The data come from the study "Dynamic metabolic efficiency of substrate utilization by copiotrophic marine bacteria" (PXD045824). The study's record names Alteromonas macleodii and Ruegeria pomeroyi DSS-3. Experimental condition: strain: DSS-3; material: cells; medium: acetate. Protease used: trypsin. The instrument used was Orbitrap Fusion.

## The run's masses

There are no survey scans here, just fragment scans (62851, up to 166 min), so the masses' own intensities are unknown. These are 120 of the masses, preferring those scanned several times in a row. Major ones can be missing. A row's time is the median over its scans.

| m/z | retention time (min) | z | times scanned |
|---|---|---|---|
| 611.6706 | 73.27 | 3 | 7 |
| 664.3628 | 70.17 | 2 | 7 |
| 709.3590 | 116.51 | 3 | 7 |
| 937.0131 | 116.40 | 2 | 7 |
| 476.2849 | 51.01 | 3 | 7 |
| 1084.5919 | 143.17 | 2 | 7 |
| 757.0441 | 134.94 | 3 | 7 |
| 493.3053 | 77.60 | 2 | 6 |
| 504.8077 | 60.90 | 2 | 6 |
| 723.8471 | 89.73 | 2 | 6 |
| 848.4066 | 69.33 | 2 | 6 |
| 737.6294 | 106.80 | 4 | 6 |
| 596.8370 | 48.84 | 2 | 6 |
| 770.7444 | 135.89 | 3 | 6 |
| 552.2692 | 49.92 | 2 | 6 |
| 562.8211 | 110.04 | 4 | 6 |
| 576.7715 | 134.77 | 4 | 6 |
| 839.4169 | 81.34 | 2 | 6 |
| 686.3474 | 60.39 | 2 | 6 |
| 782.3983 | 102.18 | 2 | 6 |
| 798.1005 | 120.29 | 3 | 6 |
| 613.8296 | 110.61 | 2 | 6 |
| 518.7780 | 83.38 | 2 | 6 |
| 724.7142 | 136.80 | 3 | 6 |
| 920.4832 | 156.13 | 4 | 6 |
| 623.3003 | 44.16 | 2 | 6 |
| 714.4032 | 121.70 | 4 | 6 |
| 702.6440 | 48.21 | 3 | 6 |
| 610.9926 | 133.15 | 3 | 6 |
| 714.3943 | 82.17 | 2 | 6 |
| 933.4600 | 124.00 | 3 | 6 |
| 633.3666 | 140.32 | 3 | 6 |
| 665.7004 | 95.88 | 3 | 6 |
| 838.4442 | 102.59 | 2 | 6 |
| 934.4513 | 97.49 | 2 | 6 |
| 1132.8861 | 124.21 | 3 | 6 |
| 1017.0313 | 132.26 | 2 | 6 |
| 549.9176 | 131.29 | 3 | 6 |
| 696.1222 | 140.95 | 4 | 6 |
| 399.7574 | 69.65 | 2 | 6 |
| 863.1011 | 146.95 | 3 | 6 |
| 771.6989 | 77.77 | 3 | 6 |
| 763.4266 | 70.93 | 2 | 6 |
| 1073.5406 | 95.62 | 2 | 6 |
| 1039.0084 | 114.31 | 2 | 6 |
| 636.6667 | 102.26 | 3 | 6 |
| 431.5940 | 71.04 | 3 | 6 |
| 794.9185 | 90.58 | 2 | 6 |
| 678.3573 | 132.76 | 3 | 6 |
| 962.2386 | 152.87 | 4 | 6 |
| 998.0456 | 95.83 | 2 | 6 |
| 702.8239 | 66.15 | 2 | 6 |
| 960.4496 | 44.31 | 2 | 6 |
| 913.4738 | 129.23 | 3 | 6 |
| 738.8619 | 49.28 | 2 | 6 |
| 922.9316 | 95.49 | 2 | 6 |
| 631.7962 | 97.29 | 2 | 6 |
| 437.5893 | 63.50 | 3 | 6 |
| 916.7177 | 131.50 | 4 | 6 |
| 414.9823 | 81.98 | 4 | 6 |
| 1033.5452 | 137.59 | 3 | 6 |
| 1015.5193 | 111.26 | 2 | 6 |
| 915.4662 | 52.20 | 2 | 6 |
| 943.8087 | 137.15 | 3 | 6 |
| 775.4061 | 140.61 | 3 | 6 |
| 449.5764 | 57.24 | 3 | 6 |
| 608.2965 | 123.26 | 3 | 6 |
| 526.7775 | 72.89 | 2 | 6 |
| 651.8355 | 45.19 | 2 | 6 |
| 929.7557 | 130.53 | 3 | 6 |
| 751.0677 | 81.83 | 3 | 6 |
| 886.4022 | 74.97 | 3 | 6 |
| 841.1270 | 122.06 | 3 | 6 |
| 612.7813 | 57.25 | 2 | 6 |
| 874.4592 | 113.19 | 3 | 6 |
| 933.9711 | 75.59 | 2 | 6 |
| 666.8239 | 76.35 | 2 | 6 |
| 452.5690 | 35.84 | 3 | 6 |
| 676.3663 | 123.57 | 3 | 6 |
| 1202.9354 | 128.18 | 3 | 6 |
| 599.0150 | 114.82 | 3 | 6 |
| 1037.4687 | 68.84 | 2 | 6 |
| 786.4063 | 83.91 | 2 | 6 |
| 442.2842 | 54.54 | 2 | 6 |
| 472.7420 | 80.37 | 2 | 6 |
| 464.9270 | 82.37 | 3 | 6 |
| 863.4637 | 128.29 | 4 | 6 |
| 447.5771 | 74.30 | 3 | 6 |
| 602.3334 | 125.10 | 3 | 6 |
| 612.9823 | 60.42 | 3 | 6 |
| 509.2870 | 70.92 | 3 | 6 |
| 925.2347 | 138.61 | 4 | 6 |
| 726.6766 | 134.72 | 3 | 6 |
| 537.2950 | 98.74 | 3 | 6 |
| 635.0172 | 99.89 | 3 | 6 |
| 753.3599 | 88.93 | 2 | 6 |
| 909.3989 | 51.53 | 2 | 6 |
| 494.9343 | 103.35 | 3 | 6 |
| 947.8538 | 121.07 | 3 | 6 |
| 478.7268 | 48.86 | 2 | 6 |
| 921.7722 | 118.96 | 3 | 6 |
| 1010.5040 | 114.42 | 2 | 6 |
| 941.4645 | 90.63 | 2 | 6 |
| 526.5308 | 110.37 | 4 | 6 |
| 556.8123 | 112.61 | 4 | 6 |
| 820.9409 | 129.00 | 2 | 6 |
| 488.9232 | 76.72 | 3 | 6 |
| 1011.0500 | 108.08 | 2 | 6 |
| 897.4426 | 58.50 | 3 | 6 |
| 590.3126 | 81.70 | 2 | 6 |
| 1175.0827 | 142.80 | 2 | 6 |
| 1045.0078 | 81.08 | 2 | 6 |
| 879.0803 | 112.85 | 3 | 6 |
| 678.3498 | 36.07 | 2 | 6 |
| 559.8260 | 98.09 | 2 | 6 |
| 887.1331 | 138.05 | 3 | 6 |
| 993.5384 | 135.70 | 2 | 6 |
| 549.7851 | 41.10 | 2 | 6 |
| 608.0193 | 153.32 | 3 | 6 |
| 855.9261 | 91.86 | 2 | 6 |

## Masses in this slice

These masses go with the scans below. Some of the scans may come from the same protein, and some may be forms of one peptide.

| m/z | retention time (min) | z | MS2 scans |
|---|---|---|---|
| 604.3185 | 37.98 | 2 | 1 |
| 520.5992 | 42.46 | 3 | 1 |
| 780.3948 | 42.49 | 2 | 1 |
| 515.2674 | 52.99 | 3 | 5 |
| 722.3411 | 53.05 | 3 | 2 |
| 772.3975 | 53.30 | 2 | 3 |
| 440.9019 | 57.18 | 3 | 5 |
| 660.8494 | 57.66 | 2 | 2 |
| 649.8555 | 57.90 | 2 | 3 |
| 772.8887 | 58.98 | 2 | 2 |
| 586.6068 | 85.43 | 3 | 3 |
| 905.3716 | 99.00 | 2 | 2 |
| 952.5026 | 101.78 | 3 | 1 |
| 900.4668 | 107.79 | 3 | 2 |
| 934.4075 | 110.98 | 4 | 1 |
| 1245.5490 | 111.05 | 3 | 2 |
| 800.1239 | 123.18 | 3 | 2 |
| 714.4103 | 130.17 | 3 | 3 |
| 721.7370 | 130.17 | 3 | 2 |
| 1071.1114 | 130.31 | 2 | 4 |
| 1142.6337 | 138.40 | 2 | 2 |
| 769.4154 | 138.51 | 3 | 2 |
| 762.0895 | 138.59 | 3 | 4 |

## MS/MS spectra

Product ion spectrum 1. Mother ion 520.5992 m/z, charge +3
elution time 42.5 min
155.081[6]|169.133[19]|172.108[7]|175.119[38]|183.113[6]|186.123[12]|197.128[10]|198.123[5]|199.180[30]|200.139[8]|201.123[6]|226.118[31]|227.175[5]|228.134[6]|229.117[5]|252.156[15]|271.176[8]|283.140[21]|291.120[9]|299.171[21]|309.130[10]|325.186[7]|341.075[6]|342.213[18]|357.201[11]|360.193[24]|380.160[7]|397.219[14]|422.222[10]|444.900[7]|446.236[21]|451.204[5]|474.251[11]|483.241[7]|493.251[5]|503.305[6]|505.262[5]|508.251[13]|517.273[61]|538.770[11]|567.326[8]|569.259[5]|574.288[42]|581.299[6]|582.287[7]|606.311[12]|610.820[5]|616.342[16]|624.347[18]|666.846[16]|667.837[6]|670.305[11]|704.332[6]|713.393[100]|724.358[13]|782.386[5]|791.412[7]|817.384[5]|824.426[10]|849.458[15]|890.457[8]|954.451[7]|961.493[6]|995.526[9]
Fragment matches: a2+ = 199.180; y6+ = 670.305; y4+ = 422.222; y9-CH4SO+ = 890.457; y9+ = 954.451; b8+ = 791.412; y10-CH4SO+ = 961.493; y5+ = 569.259; b2+ = 227.175; y5-CH4SO+ = 505.262
Ranking:
1) LLGNHAANVTM(+15.99)SSTK 90%

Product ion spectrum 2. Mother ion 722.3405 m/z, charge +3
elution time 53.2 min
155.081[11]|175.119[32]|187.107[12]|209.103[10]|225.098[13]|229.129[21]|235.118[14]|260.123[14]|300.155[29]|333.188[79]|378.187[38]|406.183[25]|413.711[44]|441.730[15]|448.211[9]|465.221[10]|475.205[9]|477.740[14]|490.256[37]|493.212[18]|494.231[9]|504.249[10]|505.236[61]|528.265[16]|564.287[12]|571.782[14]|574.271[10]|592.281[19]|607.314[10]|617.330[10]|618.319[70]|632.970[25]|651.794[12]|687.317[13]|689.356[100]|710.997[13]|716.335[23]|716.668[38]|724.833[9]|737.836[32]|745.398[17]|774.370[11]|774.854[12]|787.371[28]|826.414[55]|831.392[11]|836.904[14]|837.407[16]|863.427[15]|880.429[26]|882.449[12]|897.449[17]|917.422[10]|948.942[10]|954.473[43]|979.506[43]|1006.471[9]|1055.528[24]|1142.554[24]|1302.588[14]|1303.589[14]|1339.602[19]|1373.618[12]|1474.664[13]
Fragment matches: y7+ = 689.356; y3+ = 333.188; y6+ = 618.319; y5+ = 505.236; y8+ = 826.414; y8++ = 413.711; y10+ = 954.473; precursor-NH3+++ = 716.668; a4+ = 378.187; y1+ = 175.119; y15++ = 737.836; y16++ = 787.371; y18++ = 880.429; b4+ = 406.183; y19+++ = 632.970; y11+ = 1055.528; y12+ = 1142.554; precursor-H2O+++ = 716.335; b14+ = 1339.602; b6+ = 592.281; b5+ = 493.212; y9+ = 897.449; y11++ = 528.265; y17++ iso1 = 837.407; b9+ = 863.427; y13+ iso1 = 1303.589; y12++ = 571.782; y10++ = 477.740; y13+ = 1302.588; y17++ = 836.904; y14++ = 687.317; y15+ = 1474.664; int HS = 225.098; y13++ = 651.794; y14+ = 1373.618; a6+ = 564.287; int SV = 187.107; b2+ = 155.081; a5+ = 465.221; b6-H2O+ = 574.271; int AH = 209.103; y19++ = 948.942; b5-H2O+ = 475.205; y4+ = 448.211
Ranking:
1) GPNHSVVTAC(+57.02)STGAHAIGDASR 99%
Probable co-eluting peptide: LDAYPHQLSGGQR/2 at m/z 721.36, with b3+ = 300.155; y5+ = 504.249; y7+ = 745.398; y8+ = 882.449; y9+ = 979.506

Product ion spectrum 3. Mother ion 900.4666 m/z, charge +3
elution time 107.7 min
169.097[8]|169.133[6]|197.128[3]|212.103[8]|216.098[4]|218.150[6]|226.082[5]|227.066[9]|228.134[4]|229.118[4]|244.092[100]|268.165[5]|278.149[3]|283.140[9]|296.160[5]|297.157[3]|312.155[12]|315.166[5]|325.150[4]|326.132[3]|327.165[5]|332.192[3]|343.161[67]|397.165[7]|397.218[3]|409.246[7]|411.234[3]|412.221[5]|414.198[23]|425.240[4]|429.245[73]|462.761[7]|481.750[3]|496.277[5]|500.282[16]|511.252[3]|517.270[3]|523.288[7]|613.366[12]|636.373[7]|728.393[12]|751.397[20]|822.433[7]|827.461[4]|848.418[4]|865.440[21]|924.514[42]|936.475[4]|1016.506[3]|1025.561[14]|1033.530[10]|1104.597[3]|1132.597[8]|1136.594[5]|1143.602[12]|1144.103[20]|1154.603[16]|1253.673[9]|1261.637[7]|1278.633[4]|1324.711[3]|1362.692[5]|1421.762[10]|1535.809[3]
Fragment matches: b2+ = 244.092; y4+ = 429.245; b3+ = 343.161; y9+ = 924.514; b4+ = 414.198; y22++ iso1 = 1144.103; y5+ = 500.282; y11+ = 1154.603; y10+ = 1025.561; y22++ = 1143.602; y7+ = 728.393; y6+ = 613.366; int PVD = 312.155; y14+ = 1421.762; y12+ = 1253.673; int NPA = 283.140; b2-NH3+ = 227.066; int NP = 212.103; int AP = 169.097; y9++ = 462.761; int PPTIN = 523.288; b8+ = 822.433; int PPTINL = 636.373; int PPTI = 409.246; int PV-CO = 169.133; y2+ = 218.150; y11-H2O+ = 1136.594; y4-NH3+ = 412.221; int PPT = 296.160; int PVDLA = 496.277; int VAP = 268.165; a3+ = 315.166; b2-H2O+ = 226.082; int LD = 229.118; b12+ = 1278.633; b9+ = 936.475; int PVDL = 425.240; b3-H2O+ = 325.150; a2+ = 216.098; y8+ = 827.461; int QV = 228.134; y3+ = 332.192; int PPT-H2O = 278.149; b5+ = 511.252; int PV = 197.128; y4-H2O+ = 411.234; y13+ = 1324.711; b3-NH3+ = 326.132; y15+ = 1535.809
Ranking:
1) DQVAPPTINLDNPAVETPVDLAPNAK 99%

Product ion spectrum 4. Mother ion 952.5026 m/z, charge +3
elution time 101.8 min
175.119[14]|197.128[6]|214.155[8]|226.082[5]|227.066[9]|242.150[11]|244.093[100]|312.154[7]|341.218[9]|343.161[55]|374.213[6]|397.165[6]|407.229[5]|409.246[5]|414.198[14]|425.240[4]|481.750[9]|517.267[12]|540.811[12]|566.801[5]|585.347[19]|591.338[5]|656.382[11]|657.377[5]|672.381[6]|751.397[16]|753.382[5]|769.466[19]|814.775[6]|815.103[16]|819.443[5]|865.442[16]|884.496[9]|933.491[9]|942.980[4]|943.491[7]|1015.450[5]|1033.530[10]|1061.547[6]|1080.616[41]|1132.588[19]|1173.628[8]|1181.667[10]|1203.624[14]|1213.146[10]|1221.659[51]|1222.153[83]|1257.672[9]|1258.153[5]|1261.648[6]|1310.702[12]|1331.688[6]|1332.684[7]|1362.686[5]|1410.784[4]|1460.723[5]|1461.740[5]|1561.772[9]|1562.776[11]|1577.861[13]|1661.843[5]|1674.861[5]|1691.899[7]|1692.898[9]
Relative to scan 3, the neutral mass is about 156.11 Da heavier. Shared peaks include scan 3's b2+, b3+ and b4+. Moved by the same mass: scan 3's y4+ to 585.347 (y5+ here), y5+ to 656.382 (y6+ here), y6+ to 769.466 (y7+ here), y7+ to 884.496 (y8+ here), y9+ to 1080.616 (y10+ here).
Fragment matches: b2+ = 244.093; y23++ iso1 = 1222.153; b3+ = 343.161; y23++ = 1221.659; y10+ = 1080.616; y5+ = 585.347; y7+ = 769.466; y1+ = 175.119; b4+ = 414.198; y15+ = 1577.861; y10++ = 540.811; y12+ = 1310.702; y6+ = 656.382; y11+ = 1181.667; y23-NH3++ = 1213.146; int INL = 341.218; b2-NH3+ = 227.066; y16+ iso1 = 1692.898; y8+ = 884.496; b26-NH3++ = 1332.684; int PVD = 312.154; y16+ = 1691.899; int PV = 197.128; b2-H2O+ = 226.082; int PPTI = 409.246; y11++ = 591.338; int PVDL = 425.240
Ranking:
1) DQVAPPTINLDNPAVETPVDLAPNAKR 99%

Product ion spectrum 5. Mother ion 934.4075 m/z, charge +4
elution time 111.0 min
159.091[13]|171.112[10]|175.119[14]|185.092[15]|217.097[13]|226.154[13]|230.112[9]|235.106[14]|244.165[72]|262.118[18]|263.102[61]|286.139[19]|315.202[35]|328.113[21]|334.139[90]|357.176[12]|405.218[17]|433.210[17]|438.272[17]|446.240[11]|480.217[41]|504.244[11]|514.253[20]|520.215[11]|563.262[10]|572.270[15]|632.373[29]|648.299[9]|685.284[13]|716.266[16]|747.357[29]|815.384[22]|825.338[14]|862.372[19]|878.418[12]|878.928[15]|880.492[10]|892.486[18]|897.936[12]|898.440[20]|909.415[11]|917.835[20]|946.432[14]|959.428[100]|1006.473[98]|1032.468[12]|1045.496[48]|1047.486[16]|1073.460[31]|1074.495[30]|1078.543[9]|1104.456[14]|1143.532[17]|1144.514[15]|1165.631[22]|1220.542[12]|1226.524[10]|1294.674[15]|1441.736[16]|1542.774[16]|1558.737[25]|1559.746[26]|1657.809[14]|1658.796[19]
Fragment matches: y8+ = 959.428; b3+ = 334.139; y2+ = 244.165; b2+ = 263.102; y8++ = 480.217; y3+ = 315.202; y9+ = 1073.460; b8+ = 747.357; int PDD = 328.113; int DAV = 286.139; y7+ = 862.372; b4+ = 433.210; int PDDWMA = 716.266; a2+ = 235.106; y2-H2O+ = 226.154; W immonium = 159.091; y10+ = 1220.542; int DAVA = 357.176; y4+ = 446.240; b5+ = 504.244; b7+ = 648.299
Ranking:
1) FDAVASGVTTTYAC(+57.02)EVPRGDGSDGTFNPDDWMAPK 90%

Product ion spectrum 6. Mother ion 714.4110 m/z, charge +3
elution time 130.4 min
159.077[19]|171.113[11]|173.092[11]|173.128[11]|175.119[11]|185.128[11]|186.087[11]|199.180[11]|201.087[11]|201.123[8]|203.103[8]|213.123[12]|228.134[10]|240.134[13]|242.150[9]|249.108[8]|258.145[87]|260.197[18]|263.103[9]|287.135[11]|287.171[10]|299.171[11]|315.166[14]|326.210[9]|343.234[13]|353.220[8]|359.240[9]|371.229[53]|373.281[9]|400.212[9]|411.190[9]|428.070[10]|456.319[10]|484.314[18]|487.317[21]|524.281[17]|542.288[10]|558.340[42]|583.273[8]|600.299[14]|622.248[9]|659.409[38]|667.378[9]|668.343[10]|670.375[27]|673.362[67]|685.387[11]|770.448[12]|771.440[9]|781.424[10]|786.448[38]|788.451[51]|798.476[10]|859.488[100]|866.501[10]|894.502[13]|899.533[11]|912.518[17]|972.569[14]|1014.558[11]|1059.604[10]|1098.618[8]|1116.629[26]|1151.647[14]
Fragment matches: y8+ = 859.488; b3+ = 258.145; b4+ = 371.229; y7+ = 788.451; y6+ = 659.409; y11+ = 1116.629; b2+ = 159.077; b5+ = 484.314; y2+ = 260.197; b11+ = 912.518; b14-H2O+ = 1151.647; y9+ = 972.569; int IGSG = 315.166; b11-H2O+ = 894.502; a4+ = 343.234; b3-H2O+ = 240.134; y7-H2O+ = 770.448; int AE = 201.087; int SI-CO = 173.128; b8+ = 685.387; int TA = 173.092; int IG = 171.113; int TAN = 287.135; int IA = 185.128; int AN = 186.087; int ANL = 299.171; b9+ = 798.476; y10+ = 1059.604; int NL = 228.134; a5+ = 456.319; y3+ = 373.281; b8-H2O+ = 667.378; y11-H2O+ = 1098.618; int SI = 201.123; b4-H2O+ = 353.220
Ranking:
1) TGVLIGSGIGGLGSIAETANLIK 99%

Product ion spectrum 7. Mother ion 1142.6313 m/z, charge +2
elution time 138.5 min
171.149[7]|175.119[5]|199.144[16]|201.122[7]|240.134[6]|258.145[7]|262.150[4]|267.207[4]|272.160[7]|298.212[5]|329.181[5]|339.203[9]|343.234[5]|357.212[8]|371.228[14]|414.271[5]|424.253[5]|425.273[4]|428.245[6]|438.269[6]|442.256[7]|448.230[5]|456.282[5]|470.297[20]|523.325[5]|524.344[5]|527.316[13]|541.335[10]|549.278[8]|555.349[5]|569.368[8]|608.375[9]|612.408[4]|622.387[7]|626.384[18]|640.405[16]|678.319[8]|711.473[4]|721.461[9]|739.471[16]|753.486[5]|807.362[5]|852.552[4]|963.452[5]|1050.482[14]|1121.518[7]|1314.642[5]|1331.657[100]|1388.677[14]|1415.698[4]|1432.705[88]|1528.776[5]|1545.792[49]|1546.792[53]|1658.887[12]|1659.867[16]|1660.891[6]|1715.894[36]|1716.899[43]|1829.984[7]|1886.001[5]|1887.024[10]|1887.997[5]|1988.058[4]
Fragment matches: y12+ = 1331.657; y13+ = 1432.705; y14+ iso1 = 1546.792; y14+ = 1545.792; y16+ iso1 = 1716.899; y16+ = 1715.894; b7+ = 626.384; b8+ = 739.471; b2+ = 199.144; y9+ = 1050.482; int VTGL = 371.228; y15+ = 1658.887; b7-H2O+ = 608.375; b8-H2O+ = 721.461; y4+ = 549.278; int VVTG = 357.212; b6+ = 569.368; y5+ = 678.319; y10+ = 1121.518; int TGL = 272.160; int VT = 201.122; int VTG = 258.145; a2+ = 171.149; int VTG-H2O = 240.134; b5-H2O+ = 438.269; y3+ = 448.230; y8+ = 963.452; b5+ = 456.282; b3+ = 298.212; int TGLG = 329.181; y6+ = 807.362; y12-NH3+ = 1314.642; y14-NH3+ = 1528.776; y18+ = 1886.001; y1+ = 175.119; b9+ = 852.552; int LITP = 425.273; y2+ = 262.150; a8+ = 711.473
Ranking:
1) VVVTGLGLITPLASGVEETWSR 99%

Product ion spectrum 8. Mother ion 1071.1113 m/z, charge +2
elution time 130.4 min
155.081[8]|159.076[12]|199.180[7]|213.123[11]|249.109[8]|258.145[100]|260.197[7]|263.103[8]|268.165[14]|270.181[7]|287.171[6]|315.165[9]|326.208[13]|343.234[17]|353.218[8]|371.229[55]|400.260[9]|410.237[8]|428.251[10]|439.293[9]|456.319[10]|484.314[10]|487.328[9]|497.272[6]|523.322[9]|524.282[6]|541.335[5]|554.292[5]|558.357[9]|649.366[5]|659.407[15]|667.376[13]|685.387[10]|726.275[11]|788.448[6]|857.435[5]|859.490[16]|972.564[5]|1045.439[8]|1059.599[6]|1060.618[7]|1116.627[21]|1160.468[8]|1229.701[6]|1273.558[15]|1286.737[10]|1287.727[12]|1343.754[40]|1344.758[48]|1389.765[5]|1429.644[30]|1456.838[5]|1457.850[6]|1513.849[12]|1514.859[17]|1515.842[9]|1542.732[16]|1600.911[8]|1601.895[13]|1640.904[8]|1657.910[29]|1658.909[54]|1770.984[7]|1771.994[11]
The same neutral mass as scan 6, at another charge and at about the same time. Recurring here: that scan's b8+, y2+, y6+, y7+, y8+, y9+, y10+ and y11+.
Fragment matches: b3+ = 258.145; b4+ = 371.229; y18+ iso1 = 1658.909; y14+ iso1 = 1344.758; y14+ = 1343.754; y18+ = 1657.910; y11+ = 1116.627; a4+ = 343.234; y16+ iso1 = 1514.859; y8+ = 859.490; y6+ = 659.407; b8-H2O+ = 667.376; y16+ = 1513.849; b2+ = 159.076; y19+ iso1 = 1771.994; a5+ = 456.319; b5+ = 484.314; y13+ = 1286.737; b8+ = 685.387; y4+ = 487.328; b6-H2O+ = 523.322; y5+ = 558.357; int IGSG = 315.165; b4-H2O+ = 353.218; y18-NH3+ = 1640.904; int GVL = 270.181; y2+ = 260.197; y19+ = 1770.984; y15+ iso1 = 1457.850; y10+ = 1059.599; y7+ = 788.448; y12+ = 1229.701; y9+ = 972.564; b6+ = 541.335; y15+ = 1456.838
Ranking:
1) TGVLIGSGIGGLGSIAETANLIK 99%

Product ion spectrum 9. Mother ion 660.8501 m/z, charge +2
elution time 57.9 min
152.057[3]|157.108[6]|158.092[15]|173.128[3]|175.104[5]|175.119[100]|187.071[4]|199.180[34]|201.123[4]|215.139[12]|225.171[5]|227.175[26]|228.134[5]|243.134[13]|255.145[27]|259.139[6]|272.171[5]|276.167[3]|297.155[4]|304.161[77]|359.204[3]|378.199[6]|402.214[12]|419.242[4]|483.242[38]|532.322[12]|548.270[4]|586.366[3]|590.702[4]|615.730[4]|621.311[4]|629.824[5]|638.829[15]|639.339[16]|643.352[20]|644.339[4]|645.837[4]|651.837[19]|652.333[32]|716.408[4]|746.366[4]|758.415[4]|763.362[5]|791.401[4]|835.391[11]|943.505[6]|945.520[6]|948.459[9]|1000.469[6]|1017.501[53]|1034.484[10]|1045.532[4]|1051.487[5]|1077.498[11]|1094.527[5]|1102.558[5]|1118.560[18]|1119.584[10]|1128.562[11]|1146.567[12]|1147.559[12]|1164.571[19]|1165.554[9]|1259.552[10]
Fragment matches: y1+ = 175.119; a2+ = 199.180; precursor-NH3++ = 652.333; b2+ = 227.175; precursor-H2O++ = 651.837; y1-NH3+ = 158.092; b12+ = 1146.567; b9+ = 835.391; y11-NH3+ = 1077.498; b12-H2O+ = 1128.562; y1-H2O+ = 157.108; b3+ = 378.199; y10+ = 943.505; y2-NH3+ = 259.139; y11+ = 1094.527; y8+ = 758.415; b11+ = 1045.532; y2+ = 276.167
Ranking:
1) LLEGQSGAGPITR and a sodium ion in place of a proton (+21.982 Da), position not fixed by the fragments 90%

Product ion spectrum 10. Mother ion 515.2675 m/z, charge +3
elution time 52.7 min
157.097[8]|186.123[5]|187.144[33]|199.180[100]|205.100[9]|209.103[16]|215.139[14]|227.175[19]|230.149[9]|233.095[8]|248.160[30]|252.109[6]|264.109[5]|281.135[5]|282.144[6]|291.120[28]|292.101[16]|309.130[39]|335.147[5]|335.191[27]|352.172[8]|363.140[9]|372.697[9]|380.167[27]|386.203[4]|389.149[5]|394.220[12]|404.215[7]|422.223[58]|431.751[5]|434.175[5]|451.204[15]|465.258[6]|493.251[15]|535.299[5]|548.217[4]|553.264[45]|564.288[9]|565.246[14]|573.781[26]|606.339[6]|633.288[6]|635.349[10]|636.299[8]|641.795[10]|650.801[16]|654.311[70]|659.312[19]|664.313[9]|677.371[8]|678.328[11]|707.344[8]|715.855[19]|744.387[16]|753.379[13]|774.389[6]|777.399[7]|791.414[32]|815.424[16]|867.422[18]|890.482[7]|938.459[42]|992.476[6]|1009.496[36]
Relative to scan 1, the neutral mass is about 16.00 Da lighter. Recurring here: that scan's b2+, b8+ and y4+. Shifted by that mass: that scan's y5+ to 553.264, y6+ to 654.311, y9+ to 938.459.
Fragment matches: a2+ = 199.180; y6+ = 654.311; y4+ = 422.223; y5+ = 553.264; y9+ = 938.459; int GNH = 309.130; y10+ = 1009.496; b8+ = 791.414; y2+ = 248.160; y3+ = 335.191; int GNHA = 380.167; y11++ = 573.781; y14++ = 715.855; b2+ = 227.175; y13++ = 659.312; y8+ = 867.422; y13-NH3++ = 650.801; int HA = 209.103; y7+ = 753.379; int TM-CO = 205.100; y2-H2O+ = 230.149; int TM = 233.095; y14-NH3++ = 707.344; b7+ = 677.371; y6-H2O+ = 636.299; b9+ = 890.482; y4-H2O+ = 404.215; b6+ = 606.339; b8-NH3+ = 774.389; y10-NH3+ = 992.476; int NH = 252.109; b5+ = 535.299; int ANVT = 386.203
Ranking:
1) LLGNHAANVTMSSTK 99%

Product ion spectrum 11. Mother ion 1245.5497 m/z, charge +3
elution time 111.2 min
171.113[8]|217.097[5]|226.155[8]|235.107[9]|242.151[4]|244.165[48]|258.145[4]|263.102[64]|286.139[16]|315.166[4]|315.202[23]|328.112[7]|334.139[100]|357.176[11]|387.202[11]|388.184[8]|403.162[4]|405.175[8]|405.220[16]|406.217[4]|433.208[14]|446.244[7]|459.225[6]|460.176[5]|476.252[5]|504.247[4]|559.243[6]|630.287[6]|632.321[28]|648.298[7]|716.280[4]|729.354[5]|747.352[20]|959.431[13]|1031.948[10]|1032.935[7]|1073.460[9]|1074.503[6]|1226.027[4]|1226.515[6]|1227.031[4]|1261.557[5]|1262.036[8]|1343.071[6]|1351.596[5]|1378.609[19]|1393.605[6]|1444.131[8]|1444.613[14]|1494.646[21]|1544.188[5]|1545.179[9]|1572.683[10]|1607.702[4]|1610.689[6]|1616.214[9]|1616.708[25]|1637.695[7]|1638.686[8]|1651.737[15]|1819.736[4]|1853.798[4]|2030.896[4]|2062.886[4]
Same neutral mass as scan 5, at another charge and at about the same time. The peaks in common include scan 5's b4+, b5+, b7+, y2+, y3+, y4+, y8+ and y9+.
Fragment matches: b3+ = 334.139; b2+ = 263.102; y2+ = 244.165; y5+ = 632.321; y30++ iso1 = 1616.708; y3+ = 315.202; b29++ = 1494.646; y6+ = 747.352; y12+ = 1378.609; int DAV = 286.139; y31++ = 1651.737; b4+ = 433.208; y8+ = 959.431; int DAVA = 357.176; y29++ = 1572.683; y19++ = 1031.948; a2+ = 235.107; y30++ = 1616.214; y9+ = 1073.460; y15+ iso1 = 1638.686; y2-H2O+ = 226.155; y26++ = 1444.131; int AV = 171.113; y15+ = 1637.695; y4+ = 446.244; int PDD = 328.112; b7+ = 648.298; y25++ = 1393.605; y24++ = 1343.071; b7-H2O+ = 630.287; b8-H2O+ = 729.354; y23++ = 1261.557; y28++ = 1544.188; a5+ = 476.252; b5+ = 504.247; int AVA = 242.151; int VAS = 258.145; y19+ = 2062.886; int VASG = 315.166; y30-NH3++ = 1607.702; y22++ = 1226.027
Ranking:
1) FDAVASGVTTTYAC(+57.02)EVPRGDGSDGTFNPDDWMAPK 99%

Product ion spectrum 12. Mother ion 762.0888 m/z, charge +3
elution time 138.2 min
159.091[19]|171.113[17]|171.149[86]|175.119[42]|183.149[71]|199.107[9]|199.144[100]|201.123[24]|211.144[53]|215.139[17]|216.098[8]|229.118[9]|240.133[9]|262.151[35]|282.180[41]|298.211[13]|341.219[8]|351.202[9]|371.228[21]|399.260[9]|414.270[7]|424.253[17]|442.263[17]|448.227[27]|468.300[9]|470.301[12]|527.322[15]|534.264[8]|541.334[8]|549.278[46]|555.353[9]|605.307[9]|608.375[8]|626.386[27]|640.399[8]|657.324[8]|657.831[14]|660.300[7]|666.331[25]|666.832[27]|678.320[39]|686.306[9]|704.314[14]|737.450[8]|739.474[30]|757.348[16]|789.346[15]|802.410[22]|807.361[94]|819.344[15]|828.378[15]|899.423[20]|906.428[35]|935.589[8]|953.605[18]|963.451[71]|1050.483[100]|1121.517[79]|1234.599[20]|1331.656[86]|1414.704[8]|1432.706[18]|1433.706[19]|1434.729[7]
Same neutral mass as scan 7, in a different charge state and at about the same time. Shared peaks include that scan's y4+, y5+, y6+, y8+, y9+, y10+, y12+ and y13+.
Fragment matches: b2+ = 199.144; y9+ = 1050.483; y6+ = 807.361; y12+ = 1331.656; a2+ = 171.149; y10+ = 1121.517; y8+ = 963.451; int PL-CO = 183.149; int PL = 211.144; y4+ = 549.278; y1+ = 175.119; int PLA = 282.180; y5+ = 678.320; y2+ = 262.151; y7+ = 906.428; b8+ = 739.474; b7+ = 626.386; y12++ iso1 = 666.832; y3+ = 448.227; y12++ = 666.331; int VT = 201.123; int VTGL = 371.228; y11+ = 1234.599; W immonium = 159.091; y13+ iso1 = 1433.706; b10+ = 953.605; y13+ = 1432.706; int GL = 171.113; int IT = 215.139; y6-H2O+ = 789.346; b3+ = 298.211; int VE = 229.118; b4+ = 399.260; int TP = 199.107; int GLGL = 341.219; y12-H2O++ = 657.324; y13-H2O+ = 1414.704; b7-H2O+ = 608.375; b10-H2O+ = 935.589; int ASG = 216.098
Ranking:
1) VVVTGLGLITPLASGVEETWSR 99%

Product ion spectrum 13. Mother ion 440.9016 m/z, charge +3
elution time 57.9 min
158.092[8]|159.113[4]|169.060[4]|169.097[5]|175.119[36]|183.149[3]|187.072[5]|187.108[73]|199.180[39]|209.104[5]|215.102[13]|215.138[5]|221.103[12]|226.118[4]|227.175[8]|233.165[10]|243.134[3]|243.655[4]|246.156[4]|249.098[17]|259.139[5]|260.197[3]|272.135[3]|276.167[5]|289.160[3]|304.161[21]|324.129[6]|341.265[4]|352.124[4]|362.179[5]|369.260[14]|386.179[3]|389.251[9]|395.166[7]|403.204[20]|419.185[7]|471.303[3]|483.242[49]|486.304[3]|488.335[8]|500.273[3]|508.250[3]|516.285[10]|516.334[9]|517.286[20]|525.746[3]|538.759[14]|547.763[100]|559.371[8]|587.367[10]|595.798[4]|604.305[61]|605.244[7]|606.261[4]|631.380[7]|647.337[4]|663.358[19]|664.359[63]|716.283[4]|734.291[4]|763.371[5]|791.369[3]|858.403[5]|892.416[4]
The same neutral mass as scan 9, at another charge and at about the same time. Shared peaks include that scan's b2+, y1+ and y2+.
Fragment matches: y11++ = 547.763; y12++ = 604.305; a2+ = 199.180; y1+ = 175.119; y12+++ = 403.204; y11-H2O++ = 538.759; y3+ = 389.251; y1-NH3+ = 158.092; b2+ = 227.175; y2+ = 276.167; y2-NH3+ = 259.139; y12-NH3++ = 595.798; int AGP = 226.118; y4++ = 243.655; y4+ = 486.304
Ranking:
1) LLEGQSGAGPITR with a sodium ion in place of a proton (+21.982 Da) (unlocalised) 90%

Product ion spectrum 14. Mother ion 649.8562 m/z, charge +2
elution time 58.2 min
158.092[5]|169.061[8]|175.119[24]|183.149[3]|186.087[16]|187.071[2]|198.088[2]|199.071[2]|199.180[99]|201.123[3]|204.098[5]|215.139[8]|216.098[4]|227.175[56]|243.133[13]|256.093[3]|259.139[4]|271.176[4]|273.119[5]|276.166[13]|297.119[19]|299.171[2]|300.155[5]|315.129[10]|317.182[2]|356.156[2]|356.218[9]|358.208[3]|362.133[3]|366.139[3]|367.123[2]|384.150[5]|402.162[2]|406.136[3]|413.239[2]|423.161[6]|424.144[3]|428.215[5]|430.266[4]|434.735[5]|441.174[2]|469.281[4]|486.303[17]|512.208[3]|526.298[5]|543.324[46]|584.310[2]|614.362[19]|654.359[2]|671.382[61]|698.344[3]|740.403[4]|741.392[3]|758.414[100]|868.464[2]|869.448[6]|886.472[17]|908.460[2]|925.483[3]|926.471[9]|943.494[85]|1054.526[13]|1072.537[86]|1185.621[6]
Compared with scan 13, this peptide measures about 21.99 Da lighter. The peaks in common include scan 13's b2+, y1+, y2+ and y4+.
Fragment matches: y8+ = 758.414; a2+ = 199.180; y11+ = 1072.537; y10+ = 943.494; y7+ = 671.382; b2+ = 227.175; y5+ = 543.324; y1+ = 175.119; y6+ = 614.362; int EGQ-H2O = 297.119; y9+ = 886.472; y4+ = 486.303; int GQ = 186.087; y11-H2O+ = 1054.526; int LE = 243.133; y2+ = 276.166; int EGQ = 315.129; y10-NH3+ = 926.471; b3+ = 356.218; int IT = 215.139; int EG-H2O = 169.061; y12+ = 1185.621; y9-NH3+ = 869.448; int LEG = 300.155; int LEGQ = 428.215; y9-H2O++ = 434.735; y1-NH3+ = 158.092; int GQS = 273.119; y5-NH3+ = 526.298; y8-H2O+ = 740.403; int QS = 216.098; y2-NH3+ = 259.139; y4-NH3+ = 469.281; y8-NH3+ = 741.392; y10-H2O+ = 925.483; int QS-H2O = 198.088; y7-NH3+ = 654.359; y6-NH3++ = 299.171; y9-H2O+ = 868.464; int EGQS = 402.162; int EG = 187.071; b4+ = 413.239; y12-H2O++ = 584.310
Ranking:
1) LLEGQSGAGPITR 99%

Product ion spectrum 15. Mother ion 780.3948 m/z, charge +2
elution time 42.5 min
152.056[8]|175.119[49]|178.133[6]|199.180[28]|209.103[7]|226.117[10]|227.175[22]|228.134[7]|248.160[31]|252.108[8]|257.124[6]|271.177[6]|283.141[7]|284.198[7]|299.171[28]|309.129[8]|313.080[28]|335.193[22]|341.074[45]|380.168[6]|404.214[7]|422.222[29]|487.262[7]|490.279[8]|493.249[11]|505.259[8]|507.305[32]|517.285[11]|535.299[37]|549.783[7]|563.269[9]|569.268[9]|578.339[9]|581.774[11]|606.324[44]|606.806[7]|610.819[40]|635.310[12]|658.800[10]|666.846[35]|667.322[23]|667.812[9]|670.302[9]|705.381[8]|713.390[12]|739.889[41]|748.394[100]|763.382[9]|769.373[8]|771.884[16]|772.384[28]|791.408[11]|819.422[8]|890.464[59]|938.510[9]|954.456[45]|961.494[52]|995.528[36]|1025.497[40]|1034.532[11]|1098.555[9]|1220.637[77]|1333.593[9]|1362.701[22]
Same neutral mass as scan 1, in a different charge state and at about the same time. The peaks in common include that scan's b2+, b8+, y4+, y5+, y6+ and y9+.
Fragment matches: precursor-CH4SO++ = 748.394; y10-CH4SO+ = 961.494; y9+ = 954.456; b6+ = 606.324; y10+ = 1025.497; b5+ = 535.299; a5+ = 507.305; y2+ = 248.160; y4+ = 422.222; precursor-NH3++ iso1 = 772.384; a2+ = 199.180; y13++ = 667.322; b2+ = 227.175; y3+ = 335.193; precursor-NH3++ = 771.884; y13-CH4SO++ = 635.310; b8+ = 791.408; b5-H2O+ = 517.285; y11++ = 581.774; y13-NH3++ = 658.800; a6+ = 578.339; y6+ = 670.302; y5+ = 569.268; y11-CH4SO+ = 1098.555; y13+ = 1333.593; y7-CH4SO+ = 705.381; int GNH = 309.129; y5-CH4SO+ = 505.259; y8-CH4SO+ = 819.422; y7+ = 769.373; b3+ = 284.198; b10-H2O++ = 487.262; y11-CH4SO++ = 549.783; y4-H2O+ = 404.214; int GNHA = 380.168; int AAN = 257.124
Ranking:
1) LLGNHAANVTM(+15.99)SSTK 99%

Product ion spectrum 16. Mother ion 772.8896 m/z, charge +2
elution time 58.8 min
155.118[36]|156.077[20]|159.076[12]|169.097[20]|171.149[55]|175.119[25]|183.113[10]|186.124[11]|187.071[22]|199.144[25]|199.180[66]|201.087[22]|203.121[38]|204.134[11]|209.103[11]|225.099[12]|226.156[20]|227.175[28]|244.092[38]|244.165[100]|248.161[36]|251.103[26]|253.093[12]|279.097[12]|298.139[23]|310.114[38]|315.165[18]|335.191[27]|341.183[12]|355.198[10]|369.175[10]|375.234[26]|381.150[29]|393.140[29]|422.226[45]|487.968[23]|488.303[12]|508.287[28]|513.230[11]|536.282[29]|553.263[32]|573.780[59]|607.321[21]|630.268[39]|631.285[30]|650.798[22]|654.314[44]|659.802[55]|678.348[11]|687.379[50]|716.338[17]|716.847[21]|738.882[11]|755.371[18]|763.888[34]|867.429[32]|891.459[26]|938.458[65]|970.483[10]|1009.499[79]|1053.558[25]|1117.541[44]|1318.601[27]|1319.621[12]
Compared with scan 10, this peptide measures about 0.98 Da heavier. Shared peaks include that scan's y3+, y4+, y5+, y6+, y8+, y9+, y10+ and y11++. Shifted by that mass, divided by the ion's charge: scan 10's b5+ to 536.282, b6+ to 607.321, b7+ to 678.348, b9+ to 891.459, y13++ to 659.802.
Fragment matches: y10+ = 1009.499; a2+ = 199.180; y9+ = 938.458; y11++ = 573.780; y13++ = 659.802; y4+ = 422.226; y6+ = 654.314; int GN(+0.98)H = 310.114; y2+ = 248.161; precursor-H2O++ = 763.888; y8+ = 867.429; y5+ = 553.263; y12++ = 631.285; b5+ = 536.282; int GN(+0.98)HA = 381.150; a5+ = 508.287; b2+ = 227.175; y3+ = 335.191; y13+ = 1318.601; b9+ = 891.459; y13-H2O++ = 650.798; b6+ = 607.321; int NVT = 315.165; y14++ = 716.338; int N(+0.98)H-CO = 225.099; int N(+0.98)H = 253.093; b7+ = 678.348; int HA = 209.103
Ranking:
1) LLGN(+0.98)HAANVTMSSTK 98%

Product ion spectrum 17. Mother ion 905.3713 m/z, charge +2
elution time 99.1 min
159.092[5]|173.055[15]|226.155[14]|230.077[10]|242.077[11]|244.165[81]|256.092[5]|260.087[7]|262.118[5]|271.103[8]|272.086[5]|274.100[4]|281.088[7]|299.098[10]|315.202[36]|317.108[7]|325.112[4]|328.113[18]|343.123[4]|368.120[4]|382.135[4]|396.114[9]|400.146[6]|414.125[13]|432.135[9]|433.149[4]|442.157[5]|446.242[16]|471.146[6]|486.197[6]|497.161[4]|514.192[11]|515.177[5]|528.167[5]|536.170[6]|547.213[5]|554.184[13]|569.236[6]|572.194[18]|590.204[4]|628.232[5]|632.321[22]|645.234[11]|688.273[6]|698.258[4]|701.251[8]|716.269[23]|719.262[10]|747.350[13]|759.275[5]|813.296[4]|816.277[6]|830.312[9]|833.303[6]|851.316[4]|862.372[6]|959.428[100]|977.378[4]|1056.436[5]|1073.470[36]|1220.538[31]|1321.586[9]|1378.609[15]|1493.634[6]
Relative to scan 5, this peptide measures about 1924.87 Da lighter. Recurring here: that scan's y2+, y3+, y4+, y7+, y8+, y9+ and y10+.
Fragment matches: y8+ = 959.428; y2+ = 244.165; y3+ = 315.202; y9+ = 1073.470; y10+ = 1220.538; int PDDWMA = 716.269; y5+ = 632.321; int PDD = 328.113; b7-H2O+ = 572.194; y4+ = 446.242; y12+ = 1378.609; b2+ = 173.055; y2-H2O+ = 226.155; b5-H2O+ = 414.125; y6+ = 747.350; int DGS-H2O = 242.077; int PDDWM = 645.234; int PDDW = 514.192; b3+ = 230.077; b4-H2O+ = 299.098; b8-H2O+ = 719.262; b5+ = 432.135; y11+ = 1321.586; int DGS = 260.087; b4+ = 317.108; b6-H2O+ = 471.146; y13+ = 1493.634; y7+ = 862.372; b9-H2O+ = 833.303; W immonium = 159.092; int FN = 262.118; int NPDD = 442.157; y9-NH3+ = 1056.436; b7+ = 590.204; b9+ = 851.316
Ranking:
1) GDGSDGTFNPDDWMAPK 99%

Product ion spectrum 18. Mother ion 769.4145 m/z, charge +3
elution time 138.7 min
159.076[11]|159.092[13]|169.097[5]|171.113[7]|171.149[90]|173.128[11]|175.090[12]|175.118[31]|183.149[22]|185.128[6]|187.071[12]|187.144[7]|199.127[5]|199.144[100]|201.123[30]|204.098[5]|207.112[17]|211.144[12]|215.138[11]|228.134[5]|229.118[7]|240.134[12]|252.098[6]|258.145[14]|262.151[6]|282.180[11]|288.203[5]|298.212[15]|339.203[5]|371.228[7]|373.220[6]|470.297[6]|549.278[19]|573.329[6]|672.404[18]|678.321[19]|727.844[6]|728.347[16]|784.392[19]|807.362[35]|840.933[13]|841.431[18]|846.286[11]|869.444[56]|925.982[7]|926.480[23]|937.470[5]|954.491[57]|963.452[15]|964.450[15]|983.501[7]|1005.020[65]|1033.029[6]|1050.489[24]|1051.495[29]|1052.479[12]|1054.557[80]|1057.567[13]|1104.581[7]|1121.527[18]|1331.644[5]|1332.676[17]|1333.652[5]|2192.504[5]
Fragment matches: no ion series assigned
Ranking: not identified

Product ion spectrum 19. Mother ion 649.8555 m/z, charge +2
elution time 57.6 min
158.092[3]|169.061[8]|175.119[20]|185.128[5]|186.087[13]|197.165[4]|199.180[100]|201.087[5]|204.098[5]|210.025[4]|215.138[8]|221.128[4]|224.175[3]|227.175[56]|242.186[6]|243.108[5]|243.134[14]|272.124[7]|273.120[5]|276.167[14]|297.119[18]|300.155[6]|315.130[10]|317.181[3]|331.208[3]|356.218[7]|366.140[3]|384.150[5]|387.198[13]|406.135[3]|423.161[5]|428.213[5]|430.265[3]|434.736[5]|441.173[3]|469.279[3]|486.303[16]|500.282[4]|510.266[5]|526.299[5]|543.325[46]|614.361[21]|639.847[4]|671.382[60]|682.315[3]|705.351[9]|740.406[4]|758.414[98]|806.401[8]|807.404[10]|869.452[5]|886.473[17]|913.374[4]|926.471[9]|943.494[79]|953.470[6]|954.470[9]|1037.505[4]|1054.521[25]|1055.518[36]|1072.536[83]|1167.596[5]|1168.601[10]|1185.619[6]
Same precursor as scan 14. Shared peaks include scan 14's y5+, y6+, y7+, y8+, y9+, y10+, y11+ and y12+.
Fragment matches: a2+ = 199.180; y8+ = 758.414; y11+ = 1072.536; y10+ = 943.494; y7+ = 671.382; b2+ = 227.175; y5+ = 543.325; y11-NH3+ = 1055.518; y11-H2O+ = 1054.521; y6+ = 614.361; y1+ = 175.119; int EGQ-H2O = 297.119; y9+ = 886.473; y4+ = 486.303; y2+ = 276.167; int LE = 243.134; int GQ = 186.087; y12-NH3+ = 1168.601; int EGQ = 315.130; y10-NH3+ = 926.471; int IT = 215.138; b3+ = 356.218; y12+ = 1185.619; int LEG = 300.155; y9-NH3+ = 869.452; y5-NH3+ = 526.299; int LEGQ = 428.213; y9-H2O++ = 434.736; int GQS = 273.120; y8-H2O+ = 740.406; y4-NH3+ = 469.279; y1-NH3+ = 158.092
Ranking:
1) LLEGQSGAGPITR 99%
Probable co-eluting peptide: KLTFTGSTEVGR/2 at m/z 648.35, with b2+ = 242.186; y3+ = 331.208; y7+ = 705.351; y8+ = 806.401; y9+ = 953.470; y11+ = 1167.596

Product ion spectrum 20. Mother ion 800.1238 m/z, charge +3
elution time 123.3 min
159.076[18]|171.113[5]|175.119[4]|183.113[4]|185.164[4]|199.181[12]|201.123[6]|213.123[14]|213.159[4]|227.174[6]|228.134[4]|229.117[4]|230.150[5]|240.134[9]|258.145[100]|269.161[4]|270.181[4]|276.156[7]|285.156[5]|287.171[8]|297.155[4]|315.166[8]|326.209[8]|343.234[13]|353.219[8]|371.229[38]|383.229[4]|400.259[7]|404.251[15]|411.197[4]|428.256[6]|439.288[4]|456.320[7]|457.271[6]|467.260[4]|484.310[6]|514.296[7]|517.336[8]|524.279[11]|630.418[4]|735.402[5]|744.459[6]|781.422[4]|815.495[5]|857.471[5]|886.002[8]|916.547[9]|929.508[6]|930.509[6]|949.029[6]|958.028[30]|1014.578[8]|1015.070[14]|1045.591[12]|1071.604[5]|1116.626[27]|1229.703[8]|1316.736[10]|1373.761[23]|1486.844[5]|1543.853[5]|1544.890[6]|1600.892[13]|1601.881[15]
Relative to scan 6, the neutral mass is about 257.14 Da heavier. Recurring here: scan 6's b2+, b3+, b4+ and b5+. Moved by the same mass: that scan's y2+ to 517.336 (y4+ here), y3+ to 630.418 (y5+ here), y6+ to 916.547 (y8+ here), y7+ to 1045.591 (y9+ here), y8+ to 1116.626 (y10+ here).
Fragment matches: b3+ = 258.145; b4+ = 371.229; y20++ = 958.028; y10+ = 1116.626; y13+ = 1373.761; b2+ = 159.076; y3+ = 404.251; a4+ = 343.234; y16+ = 1600.892; int LI-CO = 199.181; y9+ = 1045.591; y12+ = 1316.736; y8+ = 916.547; b3-H2O+ = 240.134; y4+ = 517.336; int IGSG = 315.166; y21++ = 1014.578; y18++ = 886.002; y11+ = 1229.703; b4-H2O+ = 353.219; y2+ = 276.156; a5+ = 456.320; y9-H2O++ = 514.296; b5+ = 484.310; int SI = 201.123; y6+ = 744.459; y20-H2O++ = 949.029; y19++ = 929.508; int LI = 227.174; y15+ = 1543.853; y7+ = 815.495; a3+ = 230.150; y14+ = 1486.844; int IG = 171.113; int GIGG = 285.156; int SI-H2O = 183.113; int GVL = 270.181; int VL = 213.159; int NL = 228.134; int VL-CO = 185.164; y5+ = 630.418
Ranking:
1) TGVLIGSGIGGLGSIAETANLIKEK 99%

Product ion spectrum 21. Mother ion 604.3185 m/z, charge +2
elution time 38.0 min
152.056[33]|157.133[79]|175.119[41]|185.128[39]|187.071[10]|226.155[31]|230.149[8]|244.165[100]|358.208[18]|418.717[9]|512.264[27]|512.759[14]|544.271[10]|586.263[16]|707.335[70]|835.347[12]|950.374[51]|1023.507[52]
Fragment matches: y2+ = 244.165; a2+ = 157.133; y6+ = 707.335; y9+ = 1023.507; b2+ = 185.128; y2-H2O+ = 226.155; y3+ = 358.208; y5+ = 544.271; int AD = 187.071; int TK = 230.149
Ranking:
1) ALSTKYADNPK 99%

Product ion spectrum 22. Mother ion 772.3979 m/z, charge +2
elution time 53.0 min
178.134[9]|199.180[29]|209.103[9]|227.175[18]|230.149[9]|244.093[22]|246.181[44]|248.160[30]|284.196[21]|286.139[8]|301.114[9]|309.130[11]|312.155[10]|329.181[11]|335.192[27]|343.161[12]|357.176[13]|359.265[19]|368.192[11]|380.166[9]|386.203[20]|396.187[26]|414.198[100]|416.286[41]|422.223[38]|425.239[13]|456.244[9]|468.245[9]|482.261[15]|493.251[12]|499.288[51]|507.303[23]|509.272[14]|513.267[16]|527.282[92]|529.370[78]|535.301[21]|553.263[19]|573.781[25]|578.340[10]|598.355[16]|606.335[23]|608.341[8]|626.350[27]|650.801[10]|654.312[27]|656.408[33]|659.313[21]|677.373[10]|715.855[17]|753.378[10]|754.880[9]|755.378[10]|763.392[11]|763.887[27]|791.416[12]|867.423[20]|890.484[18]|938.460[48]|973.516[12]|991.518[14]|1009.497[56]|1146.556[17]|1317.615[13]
Same neutral mass as scan 10, in a different charge state and at about the same time. Recurring here: scan 10's y6+, y7+, y8+, y9+, y10+, y11++, y13++ and y14++.
Fragment matches: y10+ = 1009.497; y9+ = 938.460; y4+ = 422.223; y2+ = 248.160; a2+ = 199.180; y3+ = 335.192; y6+ = 654.312; precursor-NH3++ = 763.887; y11++ = 573.781; b6+ = 606.335; a5+ = 507.303; b3+ = 284.196; y13++ = 659.313; b5+ = 535.301; int ANVT = 386.203; y8+ = 867.423; y5+ = 553.263; b2+ = 227.175; b9+ = 890.484; y11+ = 1146.556; y14++ = 715.855; y13+ = 1317.615; b8+ = 791.416; b10-H2O+ = 973.516; y7-H2O++ = 368.192; int GNH = 309.130; precursor-H2O++ = 763.392; b7+ = 677.373; a6+ = 578.340; y13-NH3++ = 650.801; y7+ = 753.378; int HA = 209.103; int GNHA = 380.166; y2-H2O+ = 230.149
Ranking:
1) LLGNHAANVTMSSTK 99%

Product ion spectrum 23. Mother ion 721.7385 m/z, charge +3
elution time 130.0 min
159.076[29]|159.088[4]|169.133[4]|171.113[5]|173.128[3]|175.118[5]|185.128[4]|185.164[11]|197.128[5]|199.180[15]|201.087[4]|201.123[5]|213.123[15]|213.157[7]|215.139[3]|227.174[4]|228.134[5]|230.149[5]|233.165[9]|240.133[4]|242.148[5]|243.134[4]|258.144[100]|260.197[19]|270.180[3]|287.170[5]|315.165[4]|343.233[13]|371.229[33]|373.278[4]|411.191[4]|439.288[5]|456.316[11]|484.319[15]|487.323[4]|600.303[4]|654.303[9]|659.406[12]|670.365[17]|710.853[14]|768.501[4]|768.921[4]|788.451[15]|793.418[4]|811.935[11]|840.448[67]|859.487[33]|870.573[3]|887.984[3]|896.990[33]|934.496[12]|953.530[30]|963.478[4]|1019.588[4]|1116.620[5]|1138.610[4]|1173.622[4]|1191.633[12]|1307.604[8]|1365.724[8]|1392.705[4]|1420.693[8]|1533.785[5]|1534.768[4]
Fragment matches: no ion series assigned
Ranking: none found

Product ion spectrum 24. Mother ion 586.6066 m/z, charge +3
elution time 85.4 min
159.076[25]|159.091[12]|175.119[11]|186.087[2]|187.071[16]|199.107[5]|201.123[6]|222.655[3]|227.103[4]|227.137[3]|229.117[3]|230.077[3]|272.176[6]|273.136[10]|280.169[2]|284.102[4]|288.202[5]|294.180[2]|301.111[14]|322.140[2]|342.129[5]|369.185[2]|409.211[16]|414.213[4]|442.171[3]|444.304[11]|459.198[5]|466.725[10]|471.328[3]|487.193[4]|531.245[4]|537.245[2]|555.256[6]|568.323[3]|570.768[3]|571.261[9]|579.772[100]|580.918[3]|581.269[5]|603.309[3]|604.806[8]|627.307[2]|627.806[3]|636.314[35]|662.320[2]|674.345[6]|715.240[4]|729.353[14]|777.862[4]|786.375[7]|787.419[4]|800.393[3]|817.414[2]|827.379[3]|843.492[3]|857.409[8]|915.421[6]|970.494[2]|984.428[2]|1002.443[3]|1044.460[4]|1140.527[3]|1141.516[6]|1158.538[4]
Fragment matches: y9++ = 579.772; y10++ = 636.314; a2+ = 159.076; y6++ = 409.211; b2+ = 187.071; y11++ = 729.353; b3+ = 301.111; W immonium = 159.091; y3+ = 444.304; y1+ = 175.119; y7++ = 466.725; y9-NH3++ = 571.261; y12++ = 786.375; y7-NH3+ = 915.421; y9-NH3+ = 1141.516; y2+ = 288.202; int PED = 342.129; int PE-CO = 199.107; a4+ = 459.198; int PEDEED = 715.240; b4+ = 487.193; y12-NH3++ = 777.862; y9+ = 1158.538; int PE = 227.103; y8++ = 531.245; y8-NH3+ = 1044.460; int NWL = 414.213; y9-H2O++ = 570.768; y3++ = 222.655; y9-H2O+ = 1140.527; y10-NH3++ = 627.806; y6-NH3+ = 800.393; y4++ = 280.169; y10-H2O++ = 627.307; y6+ = 817.414; int AN = 186.087
Ranking:
1) DANWLPEDEEDRLR 99%
Probable co-eluting peptide: RGSAPVSSDILALDEAR/3 at m/z 586.31, with b6+ = 568.323; y5+ = 603.309; y6+ = 674.345; b9+ = 857.409; b10+ = 970.494

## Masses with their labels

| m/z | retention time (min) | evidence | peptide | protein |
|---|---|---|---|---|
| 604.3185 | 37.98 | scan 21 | ALSTKYADNPK | fabF |
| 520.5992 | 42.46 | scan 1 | LLGNHAANVTM(+15.99)SSTK | fabF |
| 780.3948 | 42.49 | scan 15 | LLGNHAANVTM(+15.99)SSTK | fabF |
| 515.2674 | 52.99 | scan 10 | LLGNHAANVTMSSTK | fabF |
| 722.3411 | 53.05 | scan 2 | GPNHSVVTAC(+57.02)STGAHAIGDASR | fabF |
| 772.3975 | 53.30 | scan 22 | LLGNHAANVTMSSTK | fabF |
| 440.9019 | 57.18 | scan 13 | LLEGQSGAGPITR with a sodium ion in place of a proton (+21.982 Da) (unlocalised) | fabF |
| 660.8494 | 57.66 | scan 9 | LLEGQSGAGPITR + a sodium ion in place of a proton (+21.982 Da) (site open) | fabF |
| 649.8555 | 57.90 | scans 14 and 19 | LLEGQSGAGPITR | fabF |
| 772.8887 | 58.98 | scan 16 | LLGN(+0.98)HAANVTMSSTK | fabF |
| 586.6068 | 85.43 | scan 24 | DANWLPEDEEDRLR | fabF |
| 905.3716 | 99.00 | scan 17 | GDGSDGTFNPDDWMAPK | fabF |
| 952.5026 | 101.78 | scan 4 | DQVAPPTINLDNPAVETPVDLAPNAKR | fabF |
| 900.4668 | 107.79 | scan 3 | DQVAPPTINLDNPAVETPVDLAPNAK | fabF |
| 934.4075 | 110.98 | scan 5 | FDAVASGVTTTYAC(+57.02)EVPRGDGSDGTFNPDDWMAPK | fabF |
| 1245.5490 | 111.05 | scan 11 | FDAVASGVTTTYAC(+57.02)EVPRGDGSDGTFNPDDWMAPK | fabF |
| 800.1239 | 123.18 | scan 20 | TGVLIGSGIGGLGSIAETANLIKEK | fabF |
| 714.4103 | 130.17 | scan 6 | TGVLIGSGIGGLGSIAETANLIK | fabF |
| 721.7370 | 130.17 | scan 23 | unknown | - |
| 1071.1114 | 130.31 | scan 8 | TGVLIGSGIGGLGSIAETANLIK | fabF |
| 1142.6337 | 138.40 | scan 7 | VVVTGLGLITPLASGVEETWSR | fabF |
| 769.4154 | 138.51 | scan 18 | unknown | - |
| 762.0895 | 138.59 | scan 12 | VVVTGLGLITPLASGVEETWSR | fabF |

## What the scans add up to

- Scans 1, 2, 3, 4, 5, 6, 7, 8, 9, 10, 11, 12, 13, 14, 15, 16, 17, 19, 20, 21, 22 and 24: 12 peptides of 3-oxoacyl-[acyl-carrier-protein] synthase 2 (fabF, Q5LR60). These scans cover residues 4-73, 95-133, 163-184, 216-226, 330-344 and 368-394 of its 421 residues.